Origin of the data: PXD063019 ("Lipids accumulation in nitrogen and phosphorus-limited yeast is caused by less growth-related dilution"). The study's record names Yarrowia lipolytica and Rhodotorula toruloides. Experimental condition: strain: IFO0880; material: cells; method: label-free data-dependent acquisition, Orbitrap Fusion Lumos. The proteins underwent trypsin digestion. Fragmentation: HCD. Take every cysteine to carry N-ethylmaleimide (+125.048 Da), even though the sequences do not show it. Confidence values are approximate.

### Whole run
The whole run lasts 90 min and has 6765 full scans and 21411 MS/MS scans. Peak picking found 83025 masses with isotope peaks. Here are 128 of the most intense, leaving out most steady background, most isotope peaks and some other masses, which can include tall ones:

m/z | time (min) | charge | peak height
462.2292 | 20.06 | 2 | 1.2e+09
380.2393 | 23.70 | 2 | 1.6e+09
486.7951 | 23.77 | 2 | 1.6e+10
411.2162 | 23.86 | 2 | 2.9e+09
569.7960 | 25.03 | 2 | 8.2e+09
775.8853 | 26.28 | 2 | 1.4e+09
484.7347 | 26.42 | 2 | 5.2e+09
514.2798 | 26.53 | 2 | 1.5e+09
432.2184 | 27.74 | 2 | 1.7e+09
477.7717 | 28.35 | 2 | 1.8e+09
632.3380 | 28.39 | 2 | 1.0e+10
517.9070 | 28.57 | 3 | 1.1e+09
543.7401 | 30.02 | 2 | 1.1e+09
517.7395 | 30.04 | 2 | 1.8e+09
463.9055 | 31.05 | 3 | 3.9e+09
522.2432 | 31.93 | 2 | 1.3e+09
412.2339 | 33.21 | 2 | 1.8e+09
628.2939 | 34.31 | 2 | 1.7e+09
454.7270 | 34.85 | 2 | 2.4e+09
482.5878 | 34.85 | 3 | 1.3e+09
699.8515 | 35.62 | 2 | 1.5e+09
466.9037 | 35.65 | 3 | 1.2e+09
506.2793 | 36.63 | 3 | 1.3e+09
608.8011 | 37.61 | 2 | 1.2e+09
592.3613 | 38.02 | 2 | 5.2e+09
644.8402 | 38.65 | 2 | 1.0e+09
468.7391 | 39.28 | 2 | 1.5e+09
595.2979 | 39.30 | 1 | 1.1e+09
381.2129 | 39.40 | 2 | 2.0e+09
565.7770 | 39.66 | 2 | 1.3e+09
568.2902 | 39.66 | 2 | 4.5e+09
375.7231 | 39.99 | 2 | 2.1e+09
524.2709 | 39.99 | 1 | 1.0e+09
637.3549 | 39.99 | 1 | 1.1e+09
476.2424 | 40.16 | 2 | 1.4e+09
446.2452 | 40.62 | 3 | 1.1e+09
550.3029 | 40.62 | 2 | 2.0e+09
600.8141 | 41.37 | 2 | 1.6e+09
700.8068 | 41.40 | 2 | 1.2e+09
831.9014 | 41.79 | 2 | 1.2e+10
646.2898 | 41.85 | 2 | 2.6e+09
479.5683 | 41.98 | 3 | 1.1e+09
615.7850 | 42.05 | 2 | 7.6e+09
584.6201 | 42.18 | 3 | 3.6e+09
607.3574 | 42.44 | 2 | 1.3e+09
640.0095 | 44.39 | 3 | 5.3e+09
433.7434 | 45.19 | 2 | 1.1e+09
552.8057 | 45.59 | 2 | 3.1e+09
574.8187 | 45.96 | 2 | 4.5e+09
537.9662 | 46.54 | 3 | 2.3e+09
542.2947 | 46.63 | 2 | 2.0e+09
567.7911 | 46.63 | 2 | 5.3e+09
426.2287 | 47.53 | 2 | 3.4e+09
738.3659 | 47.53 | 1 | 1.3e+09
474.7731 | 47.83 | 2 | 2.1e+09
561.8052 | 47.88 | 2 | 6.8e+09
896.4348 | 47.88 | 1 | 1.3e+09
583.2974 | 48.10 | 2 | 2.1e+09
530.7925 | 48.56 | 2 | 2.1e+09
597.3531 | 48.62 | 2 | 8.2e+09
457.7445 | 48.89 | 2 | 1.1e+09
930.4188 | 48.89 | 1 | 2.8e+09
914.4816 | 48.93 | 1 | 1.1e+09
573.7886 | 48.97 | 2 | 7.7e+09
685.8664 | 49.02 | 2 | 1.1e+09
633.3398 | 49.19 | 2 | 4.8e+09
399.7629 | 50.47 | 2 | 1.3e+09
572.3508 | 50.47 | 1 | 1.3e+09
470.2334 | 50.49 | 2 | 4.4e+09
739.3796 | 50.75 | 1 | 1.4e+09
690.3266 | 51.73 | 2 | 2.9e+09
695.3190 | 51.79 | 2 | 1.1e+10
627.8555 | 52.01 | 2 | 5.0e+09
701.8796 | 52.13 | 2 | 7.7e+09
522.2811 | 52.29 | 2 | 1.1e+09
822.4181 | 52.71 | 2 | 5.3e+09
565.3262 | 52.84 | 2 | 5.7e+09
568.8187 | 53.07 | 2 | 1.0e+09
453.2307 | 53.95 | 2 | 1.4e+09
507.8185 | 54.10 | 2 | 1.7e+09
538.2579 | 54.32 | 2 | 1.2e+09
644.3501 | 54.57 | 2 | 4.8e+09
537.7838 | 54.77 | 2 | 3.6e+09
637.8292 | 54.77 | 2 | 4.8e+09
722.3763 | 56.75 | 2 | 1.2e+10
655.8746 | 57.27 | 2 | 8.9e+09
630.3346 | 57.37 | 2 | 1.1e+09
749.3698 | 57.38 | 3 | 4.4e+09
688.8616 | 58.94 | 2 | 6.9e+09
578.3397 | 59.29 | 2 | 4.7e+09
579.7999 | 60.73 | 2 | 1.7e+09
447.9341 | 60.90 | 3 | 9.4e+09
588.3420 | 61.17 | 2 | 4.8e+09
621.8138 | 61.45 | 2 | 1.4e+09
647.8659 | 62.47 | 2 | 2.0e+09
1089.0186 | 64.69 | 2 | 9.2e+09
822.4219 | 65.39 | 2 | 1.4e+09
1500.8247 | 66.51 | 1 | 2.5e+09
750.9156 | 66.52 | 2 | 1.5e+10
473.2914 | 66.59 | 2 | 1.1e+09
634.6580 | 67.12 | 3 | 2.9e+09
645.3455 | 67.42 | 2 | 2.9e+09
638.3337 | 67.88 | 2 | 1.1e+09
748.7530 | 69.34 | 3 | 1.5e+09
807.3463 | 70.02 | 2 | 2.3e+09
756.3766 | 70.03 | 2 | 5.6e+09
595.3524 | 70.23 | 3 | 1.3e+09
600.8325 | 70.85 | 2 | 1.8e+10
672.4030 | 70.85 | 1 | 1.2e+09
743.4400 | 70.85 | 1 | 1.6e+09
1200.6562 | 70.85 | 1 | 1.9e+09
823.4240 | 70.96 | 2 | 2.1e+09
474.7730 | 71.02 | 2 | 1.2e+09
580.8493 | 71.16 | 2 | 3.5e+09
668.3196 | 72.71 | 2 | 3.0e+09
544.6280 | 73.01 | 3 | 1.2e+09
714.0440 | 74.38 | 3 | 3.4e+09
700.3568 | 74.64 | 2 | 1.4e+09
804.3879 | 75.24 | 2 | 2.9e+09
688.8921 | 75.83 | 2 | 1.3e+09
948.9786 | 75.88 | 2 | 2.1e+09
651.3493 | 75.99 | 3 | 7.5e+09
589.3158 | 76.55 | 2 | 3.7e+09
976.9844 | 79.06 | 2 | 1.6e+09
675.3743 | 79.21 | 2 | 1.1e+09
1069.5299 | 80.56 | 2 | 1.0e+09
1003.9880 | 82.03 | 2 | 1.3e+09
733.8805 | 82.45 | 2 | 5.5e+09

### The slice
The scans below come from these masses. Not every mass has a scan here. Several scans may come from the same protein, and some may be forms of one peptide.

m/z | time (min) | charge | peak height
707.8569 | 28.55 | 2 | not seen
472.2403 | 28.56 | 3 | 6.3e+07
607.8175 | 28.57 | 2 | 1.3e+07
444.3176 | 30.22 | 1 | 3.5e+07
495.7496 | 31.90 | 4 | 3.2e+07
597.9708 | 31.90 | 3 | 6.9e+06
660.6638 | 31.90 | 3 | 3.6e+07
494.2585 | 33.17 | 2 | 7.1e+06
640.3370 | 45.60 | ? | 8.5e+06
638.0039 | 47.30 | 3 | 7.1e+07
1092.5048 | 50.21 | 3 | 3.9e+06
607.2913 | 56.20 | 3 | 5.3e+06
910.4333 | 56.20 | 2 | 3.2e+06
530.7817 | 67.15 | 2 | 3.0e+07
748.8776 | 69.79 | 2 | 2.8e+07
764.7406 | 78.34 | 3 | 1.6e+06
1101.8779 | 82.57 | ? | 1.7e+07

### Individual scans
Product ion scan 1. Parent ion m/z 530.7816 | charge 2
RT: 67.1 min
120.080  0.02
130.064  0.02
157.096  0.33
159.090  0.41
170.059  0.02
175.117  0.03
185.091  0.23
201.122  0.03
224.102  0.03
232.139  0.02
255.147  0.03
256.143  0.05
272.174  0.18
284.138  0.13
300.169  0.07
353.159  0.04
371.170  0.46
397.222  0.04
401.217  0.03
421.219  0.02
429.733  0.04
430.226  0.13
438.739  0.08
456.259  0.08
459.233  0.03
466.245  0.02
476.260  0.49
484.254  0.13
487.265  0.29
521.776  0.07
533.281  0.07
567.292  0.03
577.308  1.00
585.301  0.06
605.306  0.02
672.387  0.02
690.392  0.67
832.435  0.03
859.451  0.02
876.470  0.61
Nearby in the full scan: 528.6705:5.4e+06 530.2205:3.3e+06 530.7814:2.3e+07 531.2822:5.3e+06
Peptide: SPWITPFGR [very strong, 99%]
From: RNA helicase (FGENESH: predicted gene_5.250, A0A0K3CAT6)
Marked peaks:
120.080  0.02 immonium F
130.064  0.02 unknown
157.096  0.33 a2
159.090  0.41 immonium W
170.059  0.02 unknown
175.117  0.03 y1
185.091  0.23 b2
201.122  0.03 unknown
224.102  0.03 unknown
232.139  0.02 y2
255.147  0.03 unknown
256.143  0.05 int PW-CO
272.174  0.18 int WI-CO
284.138  0.13 int PW
300.169  0.07 int WI
353.159  0.04 b3-H2O
371.170  0.46 b3
397.222  0.04 int PWI
401.217  0.03 int WIT
421.219  0.02 unknown
429.733  0.04 y7-H2O²⁺
430.226  0.13 y7-NH3²⁺
438.739  0.08 y7²⁺
456.259  0.08 a4
459.233  0.03 y4-NH3
466.245  0.02 b4-H2O
476.260  0.49 y4
484.254  0.13 b4
487.265  0.29 y8²⁺
521.776  0.07 precursor-H2O²⁺
533.281  0.07 unknown
567.292  0.03 b5-H2O
577.308  1.00 y5
585.301  0.06 b5
605.306  0.02 unknown
672.387  0.02 y6-H2O
690.392  0.67 y6
832.435  0.03 unknown
859.451  0.02 y7-NH3
876.470  0.61 y7

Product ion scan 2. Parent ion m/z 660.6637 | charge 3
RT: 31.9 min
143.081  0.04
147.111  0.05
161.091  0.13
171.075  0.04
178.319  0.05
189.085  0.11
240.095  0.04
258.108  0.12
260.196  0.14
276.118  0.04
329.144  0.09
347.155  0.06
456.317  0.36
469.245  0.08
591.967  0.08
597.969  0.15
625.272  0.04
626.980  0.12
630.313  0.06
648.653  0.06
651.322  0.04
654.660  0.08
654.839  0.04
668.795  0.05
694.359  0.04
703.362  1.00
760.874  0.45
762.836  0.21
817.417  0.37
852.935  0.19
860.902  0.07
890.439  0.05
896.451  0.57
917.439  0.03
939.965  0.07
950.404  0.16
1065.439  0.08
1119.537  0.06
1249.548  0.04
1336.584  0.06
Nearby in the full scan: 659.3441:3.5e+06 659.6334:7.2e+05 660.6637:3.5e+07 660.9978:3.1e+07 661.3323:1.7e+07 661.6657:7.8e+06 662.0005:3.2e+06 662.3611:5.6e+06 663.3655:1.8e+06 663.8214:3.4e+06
Peptide: TSSALDPHRGSGGGEDPVLK [very strong, 99%]
From: BY PROTMAP: gi|472580555|gb|EMS18347.1| carboxylesterase type B [Rhodosporidium toruloides NP11] gi|647401877|emb|CDR48232.1| RHTO0S16e04104g1_1 [Rhodosporidium toruloides] (FGENESH: predicted gene_6.322, A0A0K3CCQ5)
Marked peaks:
143.081  0.04 unknown
147.111  0.05 y1
161.091  0.13 a2
171.075  0.04 b2-H2O
178.319  0.05 unknown
189.085  0.11 b2
240.095  0.04 unknown
258.108  0.12 b3-H2O
260.196  0.14 y2
276.118  0.04 b3
329.144  0.09 b4-H2O
347.155  0.06 b4
456.317  0.36 y4
469.245  0.08 unknown
591.967  0.08 unknown
597.969  0.15 y18³⁺
625.272  0.04 unknown
626.980  0.12 y19³⁺
630.313  0.06 unknown
648.653  0.06 unknown
651.322  0.04 unknown
654.660  0.08 precursor-H2O³⁺
654.839  0.04 y13²⁺
668.795  0.05 unknown
694.359  0.04 y14-H2O²⁺
703.362  1.00 y14²⁺
760.874  0.45 y15²⁺
762.836  0.21 b16²⁺
817.417  0.37 y16²⁺
852.935  0.19 y17²⁺
860.902  0.07 b18²⁺
890.439  0.05 unknown
896.451  0.57 y18²⁺
917.439  0.03 b19²⁺
939.965  0.07 y19²⁺
950.404  0.16 unknown
1065.439  0.08 unknown
1119.537  0.06 unknown
1249.548  0.04 unknown
1336.584  0.06 unknown

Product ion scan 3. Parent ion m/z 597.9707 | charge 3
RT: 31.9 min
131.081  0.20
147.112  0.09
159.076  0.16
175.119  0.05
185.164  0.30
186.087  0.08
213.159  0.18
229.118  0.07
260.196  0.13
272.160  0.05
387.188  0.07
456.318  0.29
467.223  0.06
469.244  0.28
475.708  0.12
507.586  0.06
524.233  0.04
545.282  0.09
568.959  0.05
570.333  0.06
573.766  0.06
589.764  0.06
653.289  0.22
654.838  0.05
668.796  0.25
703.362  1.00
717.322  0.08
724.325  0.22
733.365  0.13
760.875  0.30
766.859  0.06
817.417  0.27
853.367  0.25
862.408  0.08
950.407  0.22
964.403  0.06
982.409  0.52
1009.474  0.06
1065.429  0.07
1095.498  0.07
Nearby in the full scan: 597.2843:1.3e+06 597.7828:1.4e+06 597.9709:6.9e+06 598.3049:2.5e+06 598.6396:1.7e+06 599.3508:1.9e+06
Relative to scan 2, this peptide measures about 188.08 Da lighter. The two peak together, so the shorter may have broken off the longer in the ion source. Recurring here: that scan's y1, y2, y4, y13²⁺, y14²⁺, y15²⁺ and y16²⁺. Moved by the same mass, divided by the ion's charge: scan 2's b4 to 159.076 (b2 here), b16²⁺ to 668.796 (b14²⁺ here), b18²⁺ to 766.859 (b16²⁺ here).
Peptide: SALDPHRGSGGGEDPVLK [strong, 90%]
From: BY PROTMAP: gi|472580555|gb|EMS18347.1| carboxylesterase type B [Rhodosporidium toruloides NP11] gi|647401877|emb|CDR48232.1| RHTO0S16e04104g1_1 [Rhodosporidium toruloides] (FGENESH: predicted gene_6.322, A0A0K3CCQ5)
Marked peaks:
131.081  0.20 a2
147.112  0.09 y1
159.076  0.16 b2
175.119  0.05 unknown
185.164  0.30 int VL-CO
186.087  0.08 unknown
213.159  0.18 int VL
229.118  0.07 int LD
260.196  0.13 y2
272.160  0.05 b3
387.188  0.07 b4
456.318  0.29 y4
467.223  0.06 unknown
469.244  0.28 unknown
475.708  0.12 unknown
507.586  0.06 y15³⁺
524.233  0.04 unknown
545.282  0.09 y16³⁺
568.959  0.05 y17³⁺
570.333  0.06 unknown
573.766  0.06 unknown
589.764  0.06 unknown
653.289  0.22 unknown
654.838  0.05 y13²⁺
668.796  0.25 b14²⁺
703.362  1.00 y14²⁺
717.322  0.08 b15²⁺
724.325  0.22 unknown
733.365  0.13 unknown
760.875  0.30 y15²⁺
766.859  0.06 b16²⁺
817.417  0.27 y16²⁺
853.367  0.25 unknown
862.408  0.08 unknown
950.407  0.22 unknown
964.403  0.06 unknown
982.409  0.52 unknown
1009.474  0.06 unknown
1065.429  0.07 unknown
1095.498  0.07 unknown

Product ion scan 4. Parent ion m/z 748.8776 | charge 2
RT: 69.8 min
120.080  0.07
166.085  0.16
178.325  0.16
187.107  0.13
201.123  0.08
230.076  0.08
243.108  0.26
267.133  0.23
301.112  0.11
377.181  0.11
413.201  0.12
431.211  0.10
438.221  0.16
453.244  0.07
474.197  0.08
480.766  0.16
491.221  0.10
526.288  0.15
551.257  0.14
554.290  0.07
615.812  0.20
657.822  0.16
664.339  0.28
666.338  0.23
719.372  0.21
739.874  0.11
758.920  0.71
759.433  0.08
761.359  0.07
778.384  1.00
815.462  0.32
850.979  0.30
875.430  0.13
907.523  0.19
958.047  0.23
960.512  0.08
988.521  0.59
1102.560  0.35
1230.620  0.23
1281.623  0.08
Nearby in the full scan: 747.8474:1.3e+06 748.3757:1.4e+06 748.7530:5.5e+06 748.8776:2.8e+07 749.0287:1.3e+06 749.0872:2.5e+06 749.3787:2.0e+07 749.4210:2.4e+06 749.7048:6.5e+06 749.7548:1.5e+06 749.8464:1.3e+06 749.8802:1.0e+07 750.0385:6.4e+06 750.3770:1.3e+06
Peptide: NDALHLNPINQTF [very strong, 99%]
From: DNA-directed RNA polymerase III subunit Rpc5 (FGENESH: predicted gene_9.318, A0A0K3CPJ4)
Marked peaks:
120.080  0.07 immonium F
166.085  0.16 y1
178.325  0.16 unknown
187.107  0.13 unknown
201.123  0.08 unknown
230.076  0.08 b2
243.108  0.26 int NQ
267.133  0.23 y2
301.112  0.11 b3
377.181  0.11 y3-H2O
413.201  0.12 unknown
431.211  0.10 unknown
438.221  0.16 b8²⁺
453.244  0.07 int PINQ
474.197  0.08 unknown
480.766  0.16 unknown
491.221  0.10 y4-H2O
526.288  0.15 unknown
551.257  0.14 b5
554.290  0.07 int PINQT
615.812  0.20 b11²⁺
657.822  0.16 b12-NH3²⁺
664.339  0.28 b6
666.338  0.23 b12²⁺
719.372  0.21 y6
739.874  0.11 precursor-H2O²⁺
758.920  0.71 unknown
759.433  0.08 unknown
761.359  0.07 b7-NH3
778.384  1.00 b7
815.462  0.32 unknown
850.979  0.30 unknown
875.430  0.13 b8
907.523  0.19 unknown
958.047  0.23 unknown
960.512  0.08 unknown
988.521  0.59 b9
1102.560  0.35 b10
1230.620  0.23 b11
1281.623  0.08 unknown

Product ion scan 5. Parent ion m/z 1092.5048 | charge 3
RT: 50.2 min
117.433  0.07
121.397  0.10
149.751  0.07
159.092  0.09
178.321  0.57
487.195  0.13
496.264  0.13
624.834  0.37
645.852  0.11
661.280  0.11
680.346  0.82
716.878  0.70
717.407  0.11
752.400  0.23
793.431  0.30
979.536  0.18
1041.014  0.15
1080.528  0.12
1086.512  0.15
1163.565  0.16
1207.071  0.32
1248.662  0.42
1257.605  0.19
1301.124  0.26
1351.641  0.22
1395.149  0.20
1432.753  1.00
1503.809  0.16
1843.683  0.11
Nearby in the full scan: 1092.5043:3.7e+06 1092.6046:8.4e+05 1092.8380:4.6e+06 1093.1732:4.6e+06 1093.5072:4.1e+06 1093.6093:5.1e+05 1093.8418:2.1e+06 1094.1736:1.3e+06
Peptide: WGDQSTSTSSSAGSTSSSAAPSPATSVLPSPSHR [strong, 90%]
From: Proteophosphoglycan ppg4 (AAT19DRAFT_13080, A0A2T0ADI1)
Marked peaks:
117.433  0.07 unknown
121.397  0.10 unknown
149.751  0.07 unknown
159.092  0.09 immonium W
178.321  0.57 unknown
487.195  0.13 b4
496.264  0.13 y4
624.834  0.37 y12²⁺
645.852  0.11 unknown
661.280  0.11 unknown
680.346  0.82 y6
716.878  0.70 y14²⁺
717.407  0.11 unknown
752.400  0.23 y15²⁺
793.431  0.30 y7
979.536  0.18 y9
1041.014  0.15 y22²⁺
1080.528  0.12 unknown
1086.512  0.15 precursor-H2O³⁺
1163.565  0.16 y25²⁺
1207.071  0.32 y26²⁺
1248.662  0.42 y12
1257.605  0.19 y27²⁺
1301.124  0.26 y28²⁺
1351.641  0.22 y29²⁺
1395.149  0.20 y30²⁺
1432.753  1.00 y14
1503.809  0.16 y15
1843.683  0.11 unknown

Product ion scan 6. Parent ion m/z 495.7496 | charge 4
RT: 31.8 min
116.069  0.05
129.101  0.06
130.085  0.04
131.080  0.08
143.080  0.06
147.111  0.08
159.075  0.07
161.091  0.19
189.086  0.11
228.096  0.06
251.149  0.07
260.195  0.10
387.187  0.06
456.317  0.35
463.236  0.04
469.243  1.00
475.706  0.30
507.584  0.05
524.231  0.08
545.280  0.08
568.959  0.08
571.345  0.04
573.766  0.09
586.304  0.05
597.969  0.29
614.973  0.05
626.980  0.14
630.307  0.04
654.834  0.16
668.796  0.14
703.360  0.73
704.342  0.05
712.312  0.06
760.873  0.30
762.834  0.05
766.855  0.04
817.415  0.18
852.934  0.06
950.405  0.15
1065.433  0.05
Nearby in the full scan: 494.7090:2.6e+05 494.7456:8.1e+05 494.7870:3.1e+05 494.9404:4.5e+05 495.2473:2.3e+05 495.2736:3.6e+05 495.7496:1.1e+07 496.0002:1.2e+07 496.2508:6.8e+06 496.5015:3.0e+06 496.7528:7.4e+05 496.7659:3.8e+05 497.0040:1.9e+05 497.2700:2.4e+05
The same neutral mass as scan 2, at another charge and at about the same time. Shared peaks include that scan's y4, y13²⁺, y14²⁺, y15²⁺, y16²⁺, y17²⁺, y18³⁺ and y19³⁺.
Peptide: TSSALDPHRGSGGGEDPVLK [very strong, 99%]
From: BY PROTMAP: gi|472580555|gb|EMS18347.1| carboxylesterase type B [Rhodosporidium toruloides NP11] gi|647401877|emb|CDR48232.1| RHTO0S16e04104g1_1 [Rhodosporidium toruloides] (FGENESH: predicted gene_6.322, A0A0K3CCQ5)
Marked peaks:
116.069  0.05 unknown
129.101  0.06 y1-H2O
130.085  0.04 y1-NH3
131.080  0.08 int SA-CO
143.080  0.06 unknown
147.111  0.08 y1
159.075  0.07 int SA
161.091  0.19 a2
189.086  0.11 b2
228.096  0.06 unknown
251.149  0.07 unknown
260.195  0.10 y2
387.187  0.06 int SALD
456.317  0.35 y4
463.236  0.04 unknown
469.243  1.00 y14³⁺
475.706  0.30 unknown
507.584  0.05 y15³⁺
524.231  0.08 unknown
545.280  0.08 y16³⁺
568.959  0.08 y17³⁺
571.345  0.04 y5
573.766  0.09 unknown
586.304  0.05 y12²⁺
597.969  0.29 y18³⁺
614.973  0.05 unknown
626.980  0.14 y19³⁺
630.307  0.04 unknown
654.834  0.16 y13²⁺
668.796  0.14 unknown
703.360  0.73 y14²⁺
704.342  0.05 unknown
712.312  0.06 unknown
760.873  0.30 y15²⁺
762.834  0.05 b16²⁺
766.855  0.04 unknown
817.415  0.18 y16²⁺
852.934  0.06 y17²⁺
950.405  0.15 unknown
1065.433  0.05 unknown

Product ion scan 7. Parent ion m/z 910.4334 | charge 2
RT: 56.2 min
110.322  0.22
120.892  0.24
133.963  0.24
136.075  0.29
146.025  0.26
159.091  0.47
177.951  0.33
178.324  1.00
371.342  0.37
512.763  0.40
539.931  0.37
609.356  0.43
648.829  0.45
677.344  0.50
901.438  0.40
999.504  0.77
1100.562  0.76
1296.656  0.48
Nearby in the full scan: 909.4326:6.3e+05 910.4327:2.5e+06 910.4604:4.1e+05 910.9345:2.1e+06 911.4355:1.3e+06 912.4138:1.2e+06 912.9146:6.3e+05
Peptide: DTSYGPVTGFADSHPLR [strong, 90%]
From: BY PROTMAP: gi|472580555|gb|EMS18347.1| carboxylesterase type B [Rhodosporidium toruloides NP11] gi|647401877|emb|CDR48232.1| RHTO0S16e04104g1_1 [Rhodosporidium toruloides] (FGENESH: predicted gene_6.322, A0A0K3CCQ5)
Marked peaks:
110.322  0.22 unknown
120.892  0.24 unknown
133.963  0.24 unknown
136.075  0.29 immonium Y
146.025  0.26 unknown
159.091  0.47 unknown
177.951  0.33 unknown
178.324  1.00 unknown
371.342  0.37 unknown
512.763  0.40 unknown
539.931  0.37 unknown
609.356  0.43 y5
648.829  0.45 y12²⁺
677.344  0.50 y13²⁺
901.438  0.40 precursor-H2O²⁺
999.504  0.77 y9
1100.562  0.76 y10
1296.656  0.48 y12

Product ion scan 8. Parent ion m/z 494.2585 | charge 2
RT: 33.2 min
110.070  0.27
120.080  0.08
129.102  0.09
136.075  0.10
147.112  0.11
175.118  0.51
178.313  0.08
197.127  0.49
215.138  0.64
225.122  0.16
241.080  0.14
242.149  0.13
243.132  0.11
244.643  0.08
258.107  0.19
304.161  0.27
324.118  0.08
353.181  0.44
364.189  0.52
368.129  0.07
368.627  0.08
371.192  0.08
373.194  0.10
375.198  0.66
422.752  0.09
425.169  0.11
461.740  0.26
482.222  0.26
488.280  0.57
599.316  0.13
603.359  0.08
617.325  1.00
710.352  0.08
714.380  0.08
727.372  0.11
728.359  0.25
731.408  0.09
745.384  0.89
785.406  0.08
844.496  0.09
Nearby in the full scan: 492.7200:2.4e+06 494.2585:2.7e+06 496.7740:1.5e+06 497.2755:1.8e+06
Peptide: ELQELAER [strong, 95%]
From: RNA helicase (FGENESH: predicted gene_5.250, A0A0K3CAT6)
Marked peaks:
110.070  0.27 unknown
120.080  0.08 unknown
129.102  0.09 unknown
136.075  0.10 unknown
147.112  0.11 unknown
175.118  0.51 y1
178.313  0.08 unknown
197.127  0.49 unknown
215.138  0.64 a2
225.122  0.16 b2-H2O
241.080  0.14 unknown
242.149  0.13 int LQ
243.132  0.11 b2
244.643  0.08 y4²⁺
258.107  0.19 int QE
304.161  0.27 y2
324.118  0.08 unknown
353.181  0.44 b3-H2O
364.189  0.52 y6-H2O²⁺
368.129  0.07 unknown
368.627  0.08 unknown
371.192  0.08 b3
373.194  0.10 y6²⁺
375.198  0.66 y3
422.752  0.09 unknown
425.169  0.11 unknown
461.740  0.26 unknown
482.222  0.26 b4-H2O
488.280  0.57 y4
599.316  0.13 y5-H2O
603.359  0.08 unknown
617.325  1.00 y5
710.352  0.08 unknown
714.380  0.08 unknown
727.372  0.11 y6-H2O
728.359  0.25 y6-NH3
731.408  0.09 unknown
745.384  0.89 y6
785.406  0.08 unknown
844.496  0.09 unknown

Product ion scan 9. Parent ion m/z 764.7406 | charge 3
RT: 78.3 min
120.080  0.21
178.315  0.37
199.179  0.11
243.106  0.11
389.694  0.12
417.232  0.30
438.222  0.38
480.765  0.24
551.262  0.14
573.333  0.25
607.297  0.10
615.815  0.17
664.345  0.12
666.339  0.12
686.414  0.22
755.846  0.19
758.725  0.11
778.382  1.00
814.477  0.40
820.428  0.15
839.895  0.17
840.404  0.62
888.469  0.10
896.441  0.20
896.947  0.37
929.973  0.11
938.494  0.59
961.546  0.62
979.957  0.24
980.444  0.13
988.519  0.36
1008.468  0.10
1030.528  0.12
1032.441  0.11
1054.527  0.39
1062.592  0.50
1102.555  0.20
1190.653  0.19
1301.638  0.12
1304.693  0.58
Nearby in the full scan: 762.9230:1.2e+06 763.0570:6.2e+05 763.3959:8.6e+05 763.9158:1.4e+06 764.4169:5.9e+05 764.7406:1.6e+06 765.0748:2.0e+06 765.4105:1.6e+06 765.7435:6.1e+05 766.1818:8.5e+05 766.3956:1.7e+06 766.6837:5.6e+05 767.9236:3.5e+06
Against scan 4, this peptide measures about 795.46 Da heavier. Shared peaks include that scan's b5, b6, b7, b8²⁺, b9, b10, b11²⁺ and b12²⁺. Moved by the same mass: scan 4's y1 to 961.546 (y8 here), y2 to 1062.592 (y9 here).
Peptide: NDALHLNPINQTFQLRPSLT [very strong, 99%]
From: DNA-directed RNA polymerase III subunit Rpc5 (FGENESH: predicted gene_9.318, A0A0K3CPJ4)
Marked peaks:
120.080  0.21 immonium F
178.315  0.37 unknown
199.179  0.11 unknown
243.106  0.11 int NQ
389.694  0.12 b7²⁺
417.232  0.30 y4
438.222  0.38 b8²⁺
480.765  0.24 unknown
551.262  0.14 b5
573.333  0.25 y5
607.297  0.10 b11-NH3²⁺
615.815  0.17 b11²⁺
664.345  0.12 b6
666.339  0.12 b12²⁺
686.414  0.22 y6
755.846  0.19 unknown
758.725  0.11 precursor-H2O³⁺
778.382  1.00 b7
814.477  0.40 y7
820.428  0.15 unknown
839.895  0.17 unknown
840.404  0.62 unknown
888.469  0.10 unknown
896.441  0.20 unknown
896.947  0.37 unknown
929.973  0.11 b16-NH3²⁺
938.494  0.59 b16²⁺
961.546  0.62 y8
979.957  0.24 unknown
980.444  0.13 unknown
988.519  0.36 b9
1008.468  0.10 unknown
1030.528  0.12 b18²⁺
1032.441  0.11 unknown
1054.527  0.39 unknown
1062.592  0.50 y9
1102.555  0.20 b10
1190.653  0.19 y10
1301.638  0.12 unknown
1304.693  0.58 y11

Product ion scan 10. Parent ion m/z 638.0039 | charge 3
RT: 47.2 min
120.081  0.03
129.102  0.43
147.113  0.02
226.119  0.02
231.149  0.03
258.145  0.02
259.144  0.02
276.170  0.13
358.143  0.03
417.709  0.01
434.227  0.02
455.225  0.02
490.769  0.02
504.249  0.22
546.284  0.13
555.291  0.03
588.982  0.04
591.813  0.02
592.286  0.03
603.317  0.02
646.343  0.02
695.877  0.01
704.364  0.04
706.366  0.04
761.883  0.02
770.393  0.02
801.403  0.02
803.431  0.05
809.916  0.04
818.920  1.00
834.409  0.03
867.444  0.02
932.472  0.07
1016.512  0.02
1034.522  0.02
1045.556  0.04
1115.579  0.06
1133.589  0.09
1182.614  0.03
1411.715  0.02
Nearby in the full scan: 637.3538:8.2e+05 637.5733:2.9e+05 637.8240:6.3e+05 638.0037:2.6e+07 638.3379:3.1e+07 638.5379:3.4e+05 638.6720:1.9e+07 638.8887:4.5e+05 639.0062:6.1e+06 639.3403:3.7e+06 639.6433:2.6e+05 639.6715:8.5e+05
Peptide: FKPQTQHLEVTVPMEK [very strong, 99%]
From: DNA-directed RNA polymerase III subunit Rpc5 (FGENESH: predicted gene_9.318, A0A0K3CPJ4)
Marked peaks:
120.081  0.03 immonium F
129.102  0.43 y1-H2O
147.113  0.02 y1
226.119  0.02 int PQ
231.149  0.03 unknown
258.145  0.02 y2-H2O
259.144  0.02 b2-NH3
276.170  0.13 b2
358.143  0.03 int PME
417.709  0.01 unknown
434.227  0.02 b7²⁺
455.225  0.02 int PQTQ
490.769  0.02 b8²⁺
504.249  0.22 y4
546.284  0.13 b9-H2O²⁺
555.291  0.03 b9²⁺
588.982  0.04 y15³⁺
591.813  0.02 y10²⁺
592.286  0.03 int PQTQH
603.317  0.02 y5
646.343  0.02 b11-H2O²⁺
695.877  0.01 b12-H2O²⁺
704.364  0.04 y6
706.366  0.04 y12²⁺
761.883  0.02 y13-NH3²⁺
770.393  0.02 y13²⁺
801.403  0.02 unknown
803.431  0.05 y7
809.916  0.04 b14-H2O²⁺
818.920  1.00 b14²⁺
834.409  0.03 unknown
867.444  0.02 b7
932.472  0.07 y8
1016.512  0.02 unknown
1034.522  0.02 unknown
1045.556  0.04 y9
1115.579  0.06 unknown
1133.589  0.09 unknown
1182.614  0.03 y10
1411.715  0.02 y12

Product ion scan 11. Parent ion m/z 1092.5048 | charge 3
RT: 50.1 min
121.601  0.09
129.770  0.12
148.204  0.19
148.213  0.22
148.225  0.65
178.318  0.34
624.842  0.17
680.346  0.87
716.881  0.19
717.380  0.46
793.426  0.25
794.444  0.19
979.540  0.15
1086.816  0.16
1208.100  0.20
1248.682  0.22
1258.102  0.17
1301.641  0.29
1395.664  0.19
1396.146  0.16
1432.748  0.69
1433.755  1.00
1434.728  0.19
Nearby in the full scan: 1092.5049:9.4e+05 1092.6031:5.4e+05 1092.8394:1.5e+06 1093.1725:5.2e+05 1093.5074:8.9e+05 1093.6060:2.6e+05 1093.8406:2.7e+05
The same precursor as scan 5 and at about the same time. Recurring here: scan 5's y6, y7, y9, y12, y12²⁺, y14 and y14²⁺.
Peptide: WGDQSTSTSSSAGSTSSSAAPSPATSVLPSPSHR [weak, 60%]
From: Proteophosphoglycan ppg4 (AAT19DRAFT_13080, A0A2T0ADI1), if the peptide is right
Marked peaks:
121.601  0.09 unknown
129.770  0.12 unknown
148.204  0.19 unknown
148.213  0.22 unknown
148.225  0.65 unknown
178.318  0.34 unknown
624.842  0.17 y12²⁺
680.346  0.87 y6
716.881  0.19 y14²⁺
717.380  0.46 unknown
793.426  0.25 y7
794.444  0.19 unknown
979.540  0.15 y9
1086.816  0.16 precursor-NH3³⁺
1208.100  0.20 unknown
1248.682  0.22 y12
1258.102  0.17 unknown
1301.641  0.29 unknown
1395.664  0.19 unknown
1396.146  0.16 unknown
1432.748  0.69 y14
1433.755  1.00 y14 iso1
1434.728  0.19 unknown

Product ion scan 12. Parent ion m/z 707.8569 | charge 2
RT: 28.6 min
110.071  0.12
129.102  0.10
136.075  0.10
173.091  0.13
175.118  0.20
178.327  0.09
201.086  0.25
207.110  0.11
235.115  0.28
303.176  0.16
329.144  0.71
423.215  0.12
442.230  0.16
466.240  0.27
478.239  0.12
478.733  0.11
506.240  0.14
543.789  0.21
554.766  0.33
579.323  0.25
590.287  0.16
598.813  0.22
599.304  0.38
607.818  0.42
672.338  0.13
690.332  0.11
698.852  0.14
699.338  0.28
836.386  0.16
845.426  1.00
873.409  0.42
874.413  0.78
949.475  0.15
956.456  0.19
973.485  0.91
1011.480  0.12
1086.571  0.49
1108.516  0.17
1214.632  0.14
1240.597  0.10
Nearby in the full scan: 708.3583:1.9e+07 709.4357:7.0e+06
Peptide: AEQIQHEIYQR [very strong, 99%]
From: RNA helicase (FGENESH: predicted gene_5.250, A0A0K3CAT6)
Marked peaks:
110.071  0.12 immonium H
129.102  0.10 unknown
136.075  0.10 immonium Y
173.091  0.13 a2
175.118  0.20 y1
178.327  0.09 unknown
201.086  0.25 b2
207.110  0.11 unknown
235.115  0.28 unknown
303.176  0.16 y2
329.144  0.71 b3
423.215  0.12 y6²⁺
442.230  0.16 b4
466.240  0.27 y3
478.239  0.12 y7-H2O²⁺
478.733  0.11 y7-NH3²⁺
506.240  0.14 unknown
543.789  0.21 y8²⁺
554.766  0.33 unknown
579.323  0.25 y4
590.287  0.16 unknown
598.813  0.22 y9-H2O²⁺
599.304  0.38 y9-NH3²⁺
607.818  0.42 y9²⁺
672.338  0.13 y10²⁺
690.332  0.11 unknown
698.852  0.14 precursor-H2O²⁺
699.338  0.28 precursor-NH3²⁺
836.386  0.16 b7
845.426  1.00 y6
873.409  0.42 unknown
874.413  0.78 unknown
949.475  0.15 b8
956.456  0.19 y7-NH3
973.485  0.91 y7
1011.480  0.12 unknown
1086.571  0.49 y8
1108.516  0.17 unknown
1214.632  0.14 y9
1240.597  0.10 b10

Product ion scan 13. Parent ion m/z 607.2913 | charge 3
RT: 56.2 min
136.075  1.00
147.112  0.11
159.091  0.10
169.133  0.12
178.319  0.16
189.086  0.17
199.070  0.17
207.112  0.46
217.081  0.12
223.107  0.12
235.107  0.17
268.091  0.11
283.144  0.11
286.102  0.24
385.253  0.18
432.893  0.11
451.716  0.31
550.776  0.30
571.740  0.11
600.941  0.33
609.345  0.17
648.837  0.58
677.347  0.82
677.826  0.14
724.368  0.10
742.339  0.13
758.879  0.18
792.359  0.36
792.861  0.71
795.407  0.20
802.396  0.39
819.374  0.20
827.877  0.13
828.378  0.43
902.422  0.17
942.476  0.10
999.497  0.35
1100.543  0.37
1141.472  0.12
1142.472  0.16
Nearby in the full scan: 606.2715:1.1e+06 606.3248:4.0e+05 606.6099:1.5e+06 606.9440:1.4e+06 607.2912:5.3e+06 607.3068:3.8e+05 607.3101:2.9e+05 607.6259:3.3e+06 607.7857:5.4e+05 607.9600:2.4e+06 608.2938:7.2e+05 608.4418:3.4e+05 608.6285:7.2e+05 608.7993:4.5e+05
The same neutral mass as scan 7, in a different charge state and at about the same time. Recurring here: that scan's y5, y9, y10, y12²⁺ and y13²⁺.
Peptide: DTSYGPVTGFADSHPLR [very strong, 99%]
From: BY PROTMAP: gi|472580555|gb|EMS18347.1| carboxylesterase type B [Rhodosporidium toruloides NP11] gi|647401877|emb|CDR48232.1| RHTO0S16e04104g1_1 [Rhodosporidium toruloides] (FGENESH: predicted gene_6.322, A0A0K3CCQ5)
Marked peaks:
136.075  1.00 immonium Y
147.112  0.11 unknown
159.091  0.10 unknown
169.133  0.12 unknown
178.319  0.16 unknown
189.086  0.17 a2
199.070  0.17 b2-H2O
207.112  0.46 unknown
217.081  0.12 b2
223.107  0.12 unknown
235.107  0.17 unknown
268.091  0.11 unknown
283.144  0.11 unknown
286.102  0.24 b3-H2O
385.253  0.18 y3
432.893  0.11 unknown
451.716  0.31 unknown
550.776  0.30 y10²⁺
571.740  0.11 unknown
600.941  0.33 unknown
609.345  0.17 y5
648.837  0.58 y12²⁺
677.347  0.82 y13²⁺
677.826  0.14 unknown
724.368  0.10 y6
742.339  0.13 unknown
758.879  0.18 y14²⁺
792.359  0.36 unknown
792.861  0.71 unknown
795.407  0.20 y7
802.396  0.39 y15²⁺
819.374  0.20 unknown
827.877  0.13 unknown
828.378  0.43 unknown
902.422  0.17 unknown
942.476  0.10 y8
999.497  0.35 y9
1100.543  0.37 y10
1141.472  0.12 unknown
1142.472  0.16 unknown

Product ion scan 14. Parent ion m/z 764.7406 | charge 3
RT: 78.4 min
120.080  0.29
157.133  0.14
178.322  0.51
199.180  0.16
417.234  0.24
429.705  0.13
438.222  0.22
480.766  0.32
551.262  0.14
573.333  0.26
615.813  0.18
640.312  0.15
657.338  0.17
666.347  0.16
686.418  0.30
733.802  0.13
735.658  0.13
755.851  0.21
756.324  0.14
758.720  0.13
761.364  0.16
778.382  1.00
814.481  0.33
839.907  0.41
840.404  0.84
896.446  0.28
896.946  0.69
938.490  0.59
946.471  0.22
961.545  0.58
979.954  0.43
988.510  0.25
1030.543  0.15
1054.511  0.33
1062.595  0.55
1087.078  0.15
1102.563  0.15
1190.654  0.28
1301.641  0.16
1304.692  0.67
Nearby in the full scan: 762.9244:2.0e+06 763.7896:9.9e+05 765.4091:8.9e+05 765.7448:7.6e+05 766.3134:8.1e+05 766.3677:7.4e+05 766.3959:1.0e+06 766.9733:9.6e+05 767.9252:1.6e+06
Same precursor as scan 9 and at about the same time. Shared peaks include scan 9's y4, y5, y6, y7, y8, y9, y10 and y11.
Peptide: NDALHLNPINQTFQLRPSLT [very strong, 99%]
From: DNA-directed RNA polymerase III subunit Rpc5 (FGENESH: predicted gene_9.318, A0A0K3CPJ4)
Marked peaks:
120.080  0.29 immonium F
157.133  0.14 unknown
178.322  0.51 unknown
199.180  0.16 unknown
417.234  0.24 y4
429.705  0.13 b8-NH3²⁺
438.222  0.22 b8²⁺
480.766  0.32 unknown
551.262  0.14 b5
573.333  0.26 y5
615.813  0.18 b11²⁺
640.312  0.15 unknown
657.338  0.17 b12-H2O²⁺
666.347  0.16 b12²⁺
686.418  0.30 y6
733.802  0.13 unknown
735.658  0.13 unknown
755.851  0.21 unknown
756.324  0.14 unknown
758.720  0.13 unknown
761.364  0.16 b7-NH3
778.382  1.00 b7
814.481  0.33 y7
839.907  0.41 unknown
840.404  0.84 unknown
896.446  0.28 unknown
896.946  0.69 unknown
938.490  0.59 b16²⁺
946.471  0.22 unknown
961.545  0.58 y8
979.954  0.43 unknown
988.510  0.25 b9
1030.543  0.15 b18²⁺
1054.511  0.33 unknown
1062.595  0.55 y9
1087.078  0.15 b19²⁺
1102.563  0.15 b10
1190.654  0.28 y10
1301.641  0.16 unknown
1304.692  0.67 y11

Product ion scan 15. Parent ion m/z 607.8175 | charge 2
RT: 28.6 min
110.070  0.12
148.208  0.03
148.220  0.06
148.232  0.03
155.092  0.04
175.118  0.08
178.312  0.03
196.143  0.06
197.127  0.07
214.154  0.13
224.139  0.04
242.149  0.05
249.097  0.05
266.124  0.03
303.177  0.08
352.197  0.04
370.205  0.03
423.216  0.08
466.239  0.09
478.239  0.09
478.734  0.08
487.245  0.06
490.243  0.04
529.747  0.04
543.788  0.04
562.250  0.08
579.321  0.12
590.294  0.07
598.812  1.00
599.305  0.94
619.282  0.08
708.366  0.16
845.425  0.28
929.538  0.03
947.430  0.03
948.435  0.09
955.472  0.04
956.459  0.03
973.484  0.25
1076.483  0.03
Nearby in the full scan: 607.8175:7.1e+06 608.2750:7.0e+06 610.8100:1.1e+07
Compared with scan 12, the neutral mass is about 200.08 Da lighter. Recurring here: scan 12's y1, y2, y3, y4, y6, y6²⁺, y7 and y8²⁺. Moved by the same mass: that scan's b4 to 242.149 (b2 here).
Peptide: QIQHEIYQR [very strong, 99%]
From: RNA helicase (FGENESH: predicted gene_5.250, A0A0K3CAT6)
Marked peaks:
110.070  0.12 immonium H
148.208  0.03 unknown
148.220  0.06 unknown
148.232  0.03 unknown
155.092  0.04 unknown
175.118  0.08 y1
178.312  0.03 unknown
196.143  0.06 unknown
197.127  0.07 unknown
214.154  0.13 a2
224.139  0.04 b2-H2O
242.149  0.05 b2
249.097  0.05 unknown
266.124  0.03 int QH
303.177  0.08 y2
352.197  0.04 b3-H2O
370.205  0.03 b3
423.216  0.08 y6²⁺
466.239  0.09 y3
478.239  0.09 y7-H2O²⁺
478.734  0.08 y7-NH3²⁺
487.245  0.06 y7²⁺
490.243  0.04 b4-NH3
529.747  0.04 unknown
543.788  0.04 y8²⁺
562.250  0.08 unknown
579.321  0.12 y4
590.294  0.07 unknown
598.812  1.00 precursor-H2O²⁺
599.305  0.94 precursor-NH3²⁺
619.282  0.08 b5-NH3
708.366  0.16 y5
845.425  0.28 y6
929.538  0.03 unknown
947.430  0.03 unknown
948.435  0.09 unknown
955.472  0.04 y7-H2O
956.459  0.03 y7-NH3
973.484  0.25 y7
1076.483  0.03 unknown

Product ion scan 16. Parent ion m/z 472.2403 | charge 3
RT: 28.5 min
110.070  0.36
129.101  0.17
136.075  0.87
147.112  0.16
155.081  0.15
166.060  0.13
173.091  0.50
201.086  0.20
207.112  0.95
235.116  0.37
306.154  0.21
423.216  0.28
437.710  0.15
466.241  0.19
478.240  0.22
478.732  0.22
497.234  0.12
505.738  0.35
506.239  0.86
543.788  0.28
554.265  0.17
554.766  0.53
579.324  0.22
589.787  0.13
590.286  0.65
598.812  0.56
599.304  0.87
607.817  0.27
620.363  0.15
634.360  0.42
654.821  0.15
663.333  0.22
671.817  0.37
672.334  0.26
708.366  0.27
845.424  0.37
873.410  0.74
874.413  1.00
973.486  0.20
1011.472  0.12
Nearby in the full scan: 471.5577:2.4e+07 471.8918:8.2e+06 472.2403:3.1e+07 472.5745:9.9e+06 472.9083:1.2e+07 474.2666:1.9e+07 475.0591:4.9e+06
Same neutral mass as scan 12, in a different charge state and at about the same time. Recurring here: scan 12's y3, y4, y6, y6²⁺, y7, y8²⁺, y9²⁺ and y10²⁺.
Peptide: AEQIQHEIYQR [very strong, 99%]
From: RNA helicase (FGENESH: predicted gene_5.250, A0A0K3CAT6)
Marked peaks:
110.070  0.36 immonium H
129.101  0.17 unknown
136.075  0.87 immonium Y
147.112  0.16 unknown
155.081  0.15 unknown
166.060  0.13 unknown
173.091  0.50 a2
201.086  0.20 b2
207.112  0.95 unknown
235.116  0.37 unknown
306.154  0.21 unknown
423.216  0.28 y6²⁺
437.710  0.15 unknown
466.241  0.19 y3
478.240  0.22 y7-H2O²⁺
478.732  0.22 y7-NH3²⁺
497.234  0.12 unknown
505.738  0.35 unknown
506.239  0.86 unknown
543.788  0.28 y8²⁺
554.265  0.17 unknown
554.766  0.53 unknown
579.324  0.22 y4
589.787  0.13 unknown
590.286  0.65 unknown
598.812  0.56 y9-H2O²⁺
599.304  0.87 y9-NH3²⁺
607.817  0.27 y9²⁺
620.363  0.15 unknown
634.360  0.42 unknown
654.821  0.15 unknown
663.333  0.22 y10-H2O²⁺
671.817  0.37 unknown
672.334  0.26 y10²⁺
708.366  0.27 y5
845.424  0.37 y6
873.410  0.74 unknown
874.413  1.00 unknown
973.486  0.20 y7
1011.472  0.12 unknown

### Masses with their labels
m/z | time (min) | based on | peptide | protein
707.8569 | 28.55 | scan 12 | AEQIQHEIYQR | RNA helicase (A0A0K3CAT6)
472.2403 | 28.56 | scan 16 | AEQIQHEIYQR | RNA helicase (A0A0K3CAT6)
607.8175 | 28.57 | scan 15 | QIQHEIYQR | RNA helicase (A0A0K3CAT6)
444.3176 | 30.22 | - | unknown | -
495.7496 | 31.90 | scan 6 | TSSALDPHRGSGGGEDPVLK | BY PROTMAP: gi|472580555|gb|EMS18347.1| carboxylesterase type B [Rhodosporidium toruloides NP11] gi|647401877|emb|CDR48232.1| RHTO0S16e04104g1_1 [Rhodosporidium toruloides] (A0A0K3CCQ5)
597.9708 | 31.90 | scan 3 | SALDPHRGSGGGEDPVLK | BY PROTMAP: gi|472580555|gb|EMS18347.1| carboxylesterase type B [Rhodosporidium toruloides NP11] gi|647401877|emb|CDR48232.1| RHTO0S16e04104g1_1 [Rhodosporidium toruloides] (A0A0K3CCQ5)
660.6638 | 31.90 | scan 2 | TSSALDPHRGSGGGEDPVLK | BY PROTMAP: gi|472580555|gb|EMS18347.1| carboxylesterase type B [Rhodosporidium toruloides NP11] gi|647401877|emb|CDR48232.1| RHTO0S16e04104g1_1 [Rhodosporidium toruloides] (A0A0K3CCQ5)
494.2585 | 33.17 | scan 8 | ELQELAER | RNA helicase (A0A0K3CAT6)
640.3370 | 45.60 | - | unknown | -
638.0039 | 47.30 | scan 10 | FKPQTQHLEVTVPMEK | DNA-directed RNA polymerase III subunit Rpc5 (A0A0K3CPJ4)
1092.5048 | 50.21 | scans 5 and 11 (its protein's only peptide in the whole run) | WGDQSTSTSSSAGSTSSSAAPSPATSVLPSPSHR | Proteophosphoglycan ppg4 (A0A2T0ADI1) (rests on one peptide)
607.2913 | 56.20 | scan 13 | DTSYGPVTGFADSHPLR | BY PROTMAP: gi|472580555|gb|EMS18347.1| carboxylesterase type B [Rhodosporidium toruloides NP11] gi|647401877|emb|CDR48232.1| RHTO0S16e04104g1_1 [Rhodosporidium toruloides] (A0A0K3CCQ5)
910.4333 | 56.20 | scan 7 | DTSYGPVTGFADSHPLR | BY PROTMAP: gi|472580555|gb|EMS18347.1| carboxylesterase type B [Rhodosporidium toruloides NP11] gi|647401877|emb|CDR48232.1| RHTO0S16e04104g1_1 [Rhodosporidium toruloides] (A0A0K3CCQ5)
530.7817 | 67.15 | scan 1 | SPWITPFGR | RNA helicase (A0A0K3CAT6)
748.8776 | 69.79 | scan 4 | NDALHLNPINQTF | DNA-directed RNA polymerase III subunit Rpc5 (A0A0K3CPJ4)
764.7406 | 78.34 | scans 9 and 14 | NDALHLNPINQTFQLRPSLT | DNA-directed RNA polymerase III subunit Rpc5 (A0A0K3CPJ4)
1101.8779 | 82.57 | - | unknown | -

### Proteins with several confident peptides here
- Scans 1, 8, 12, 15 and 16: 4 peptides of RNA helicase (FGENESH: predicted gene_5.250, A0A0K3CAT6). These scans cover residues 100-107, 666-676 and 1227-1235 of its 1525 residues.
- Scans 2, 3, 6, 7 and 13: 3 peptides of BY PROTMAP: gi|472580555|gb|EMS18347.1| carboxylesterase type B [Rhodosporidium toruloides NP11] gi|647401877|emb|CDR48232.1| RHTO0S16e04104g1_1 [Rhodosporidium toruloides] (FGENESH: predicted gene_6.322, A0A0K3CCQ5). These scans cover residues 9-25 and 27-46 of its 560 residues.
- Scans 4, 9, 10 and 14: 3 peptides of DNA-directed RNA polymerase III subunit Rpc5 (FGENESH: predicted gene_9.318, A0A0K3CPJ4). These scans cover residues 113-128 and 210-229 of its 347 residues.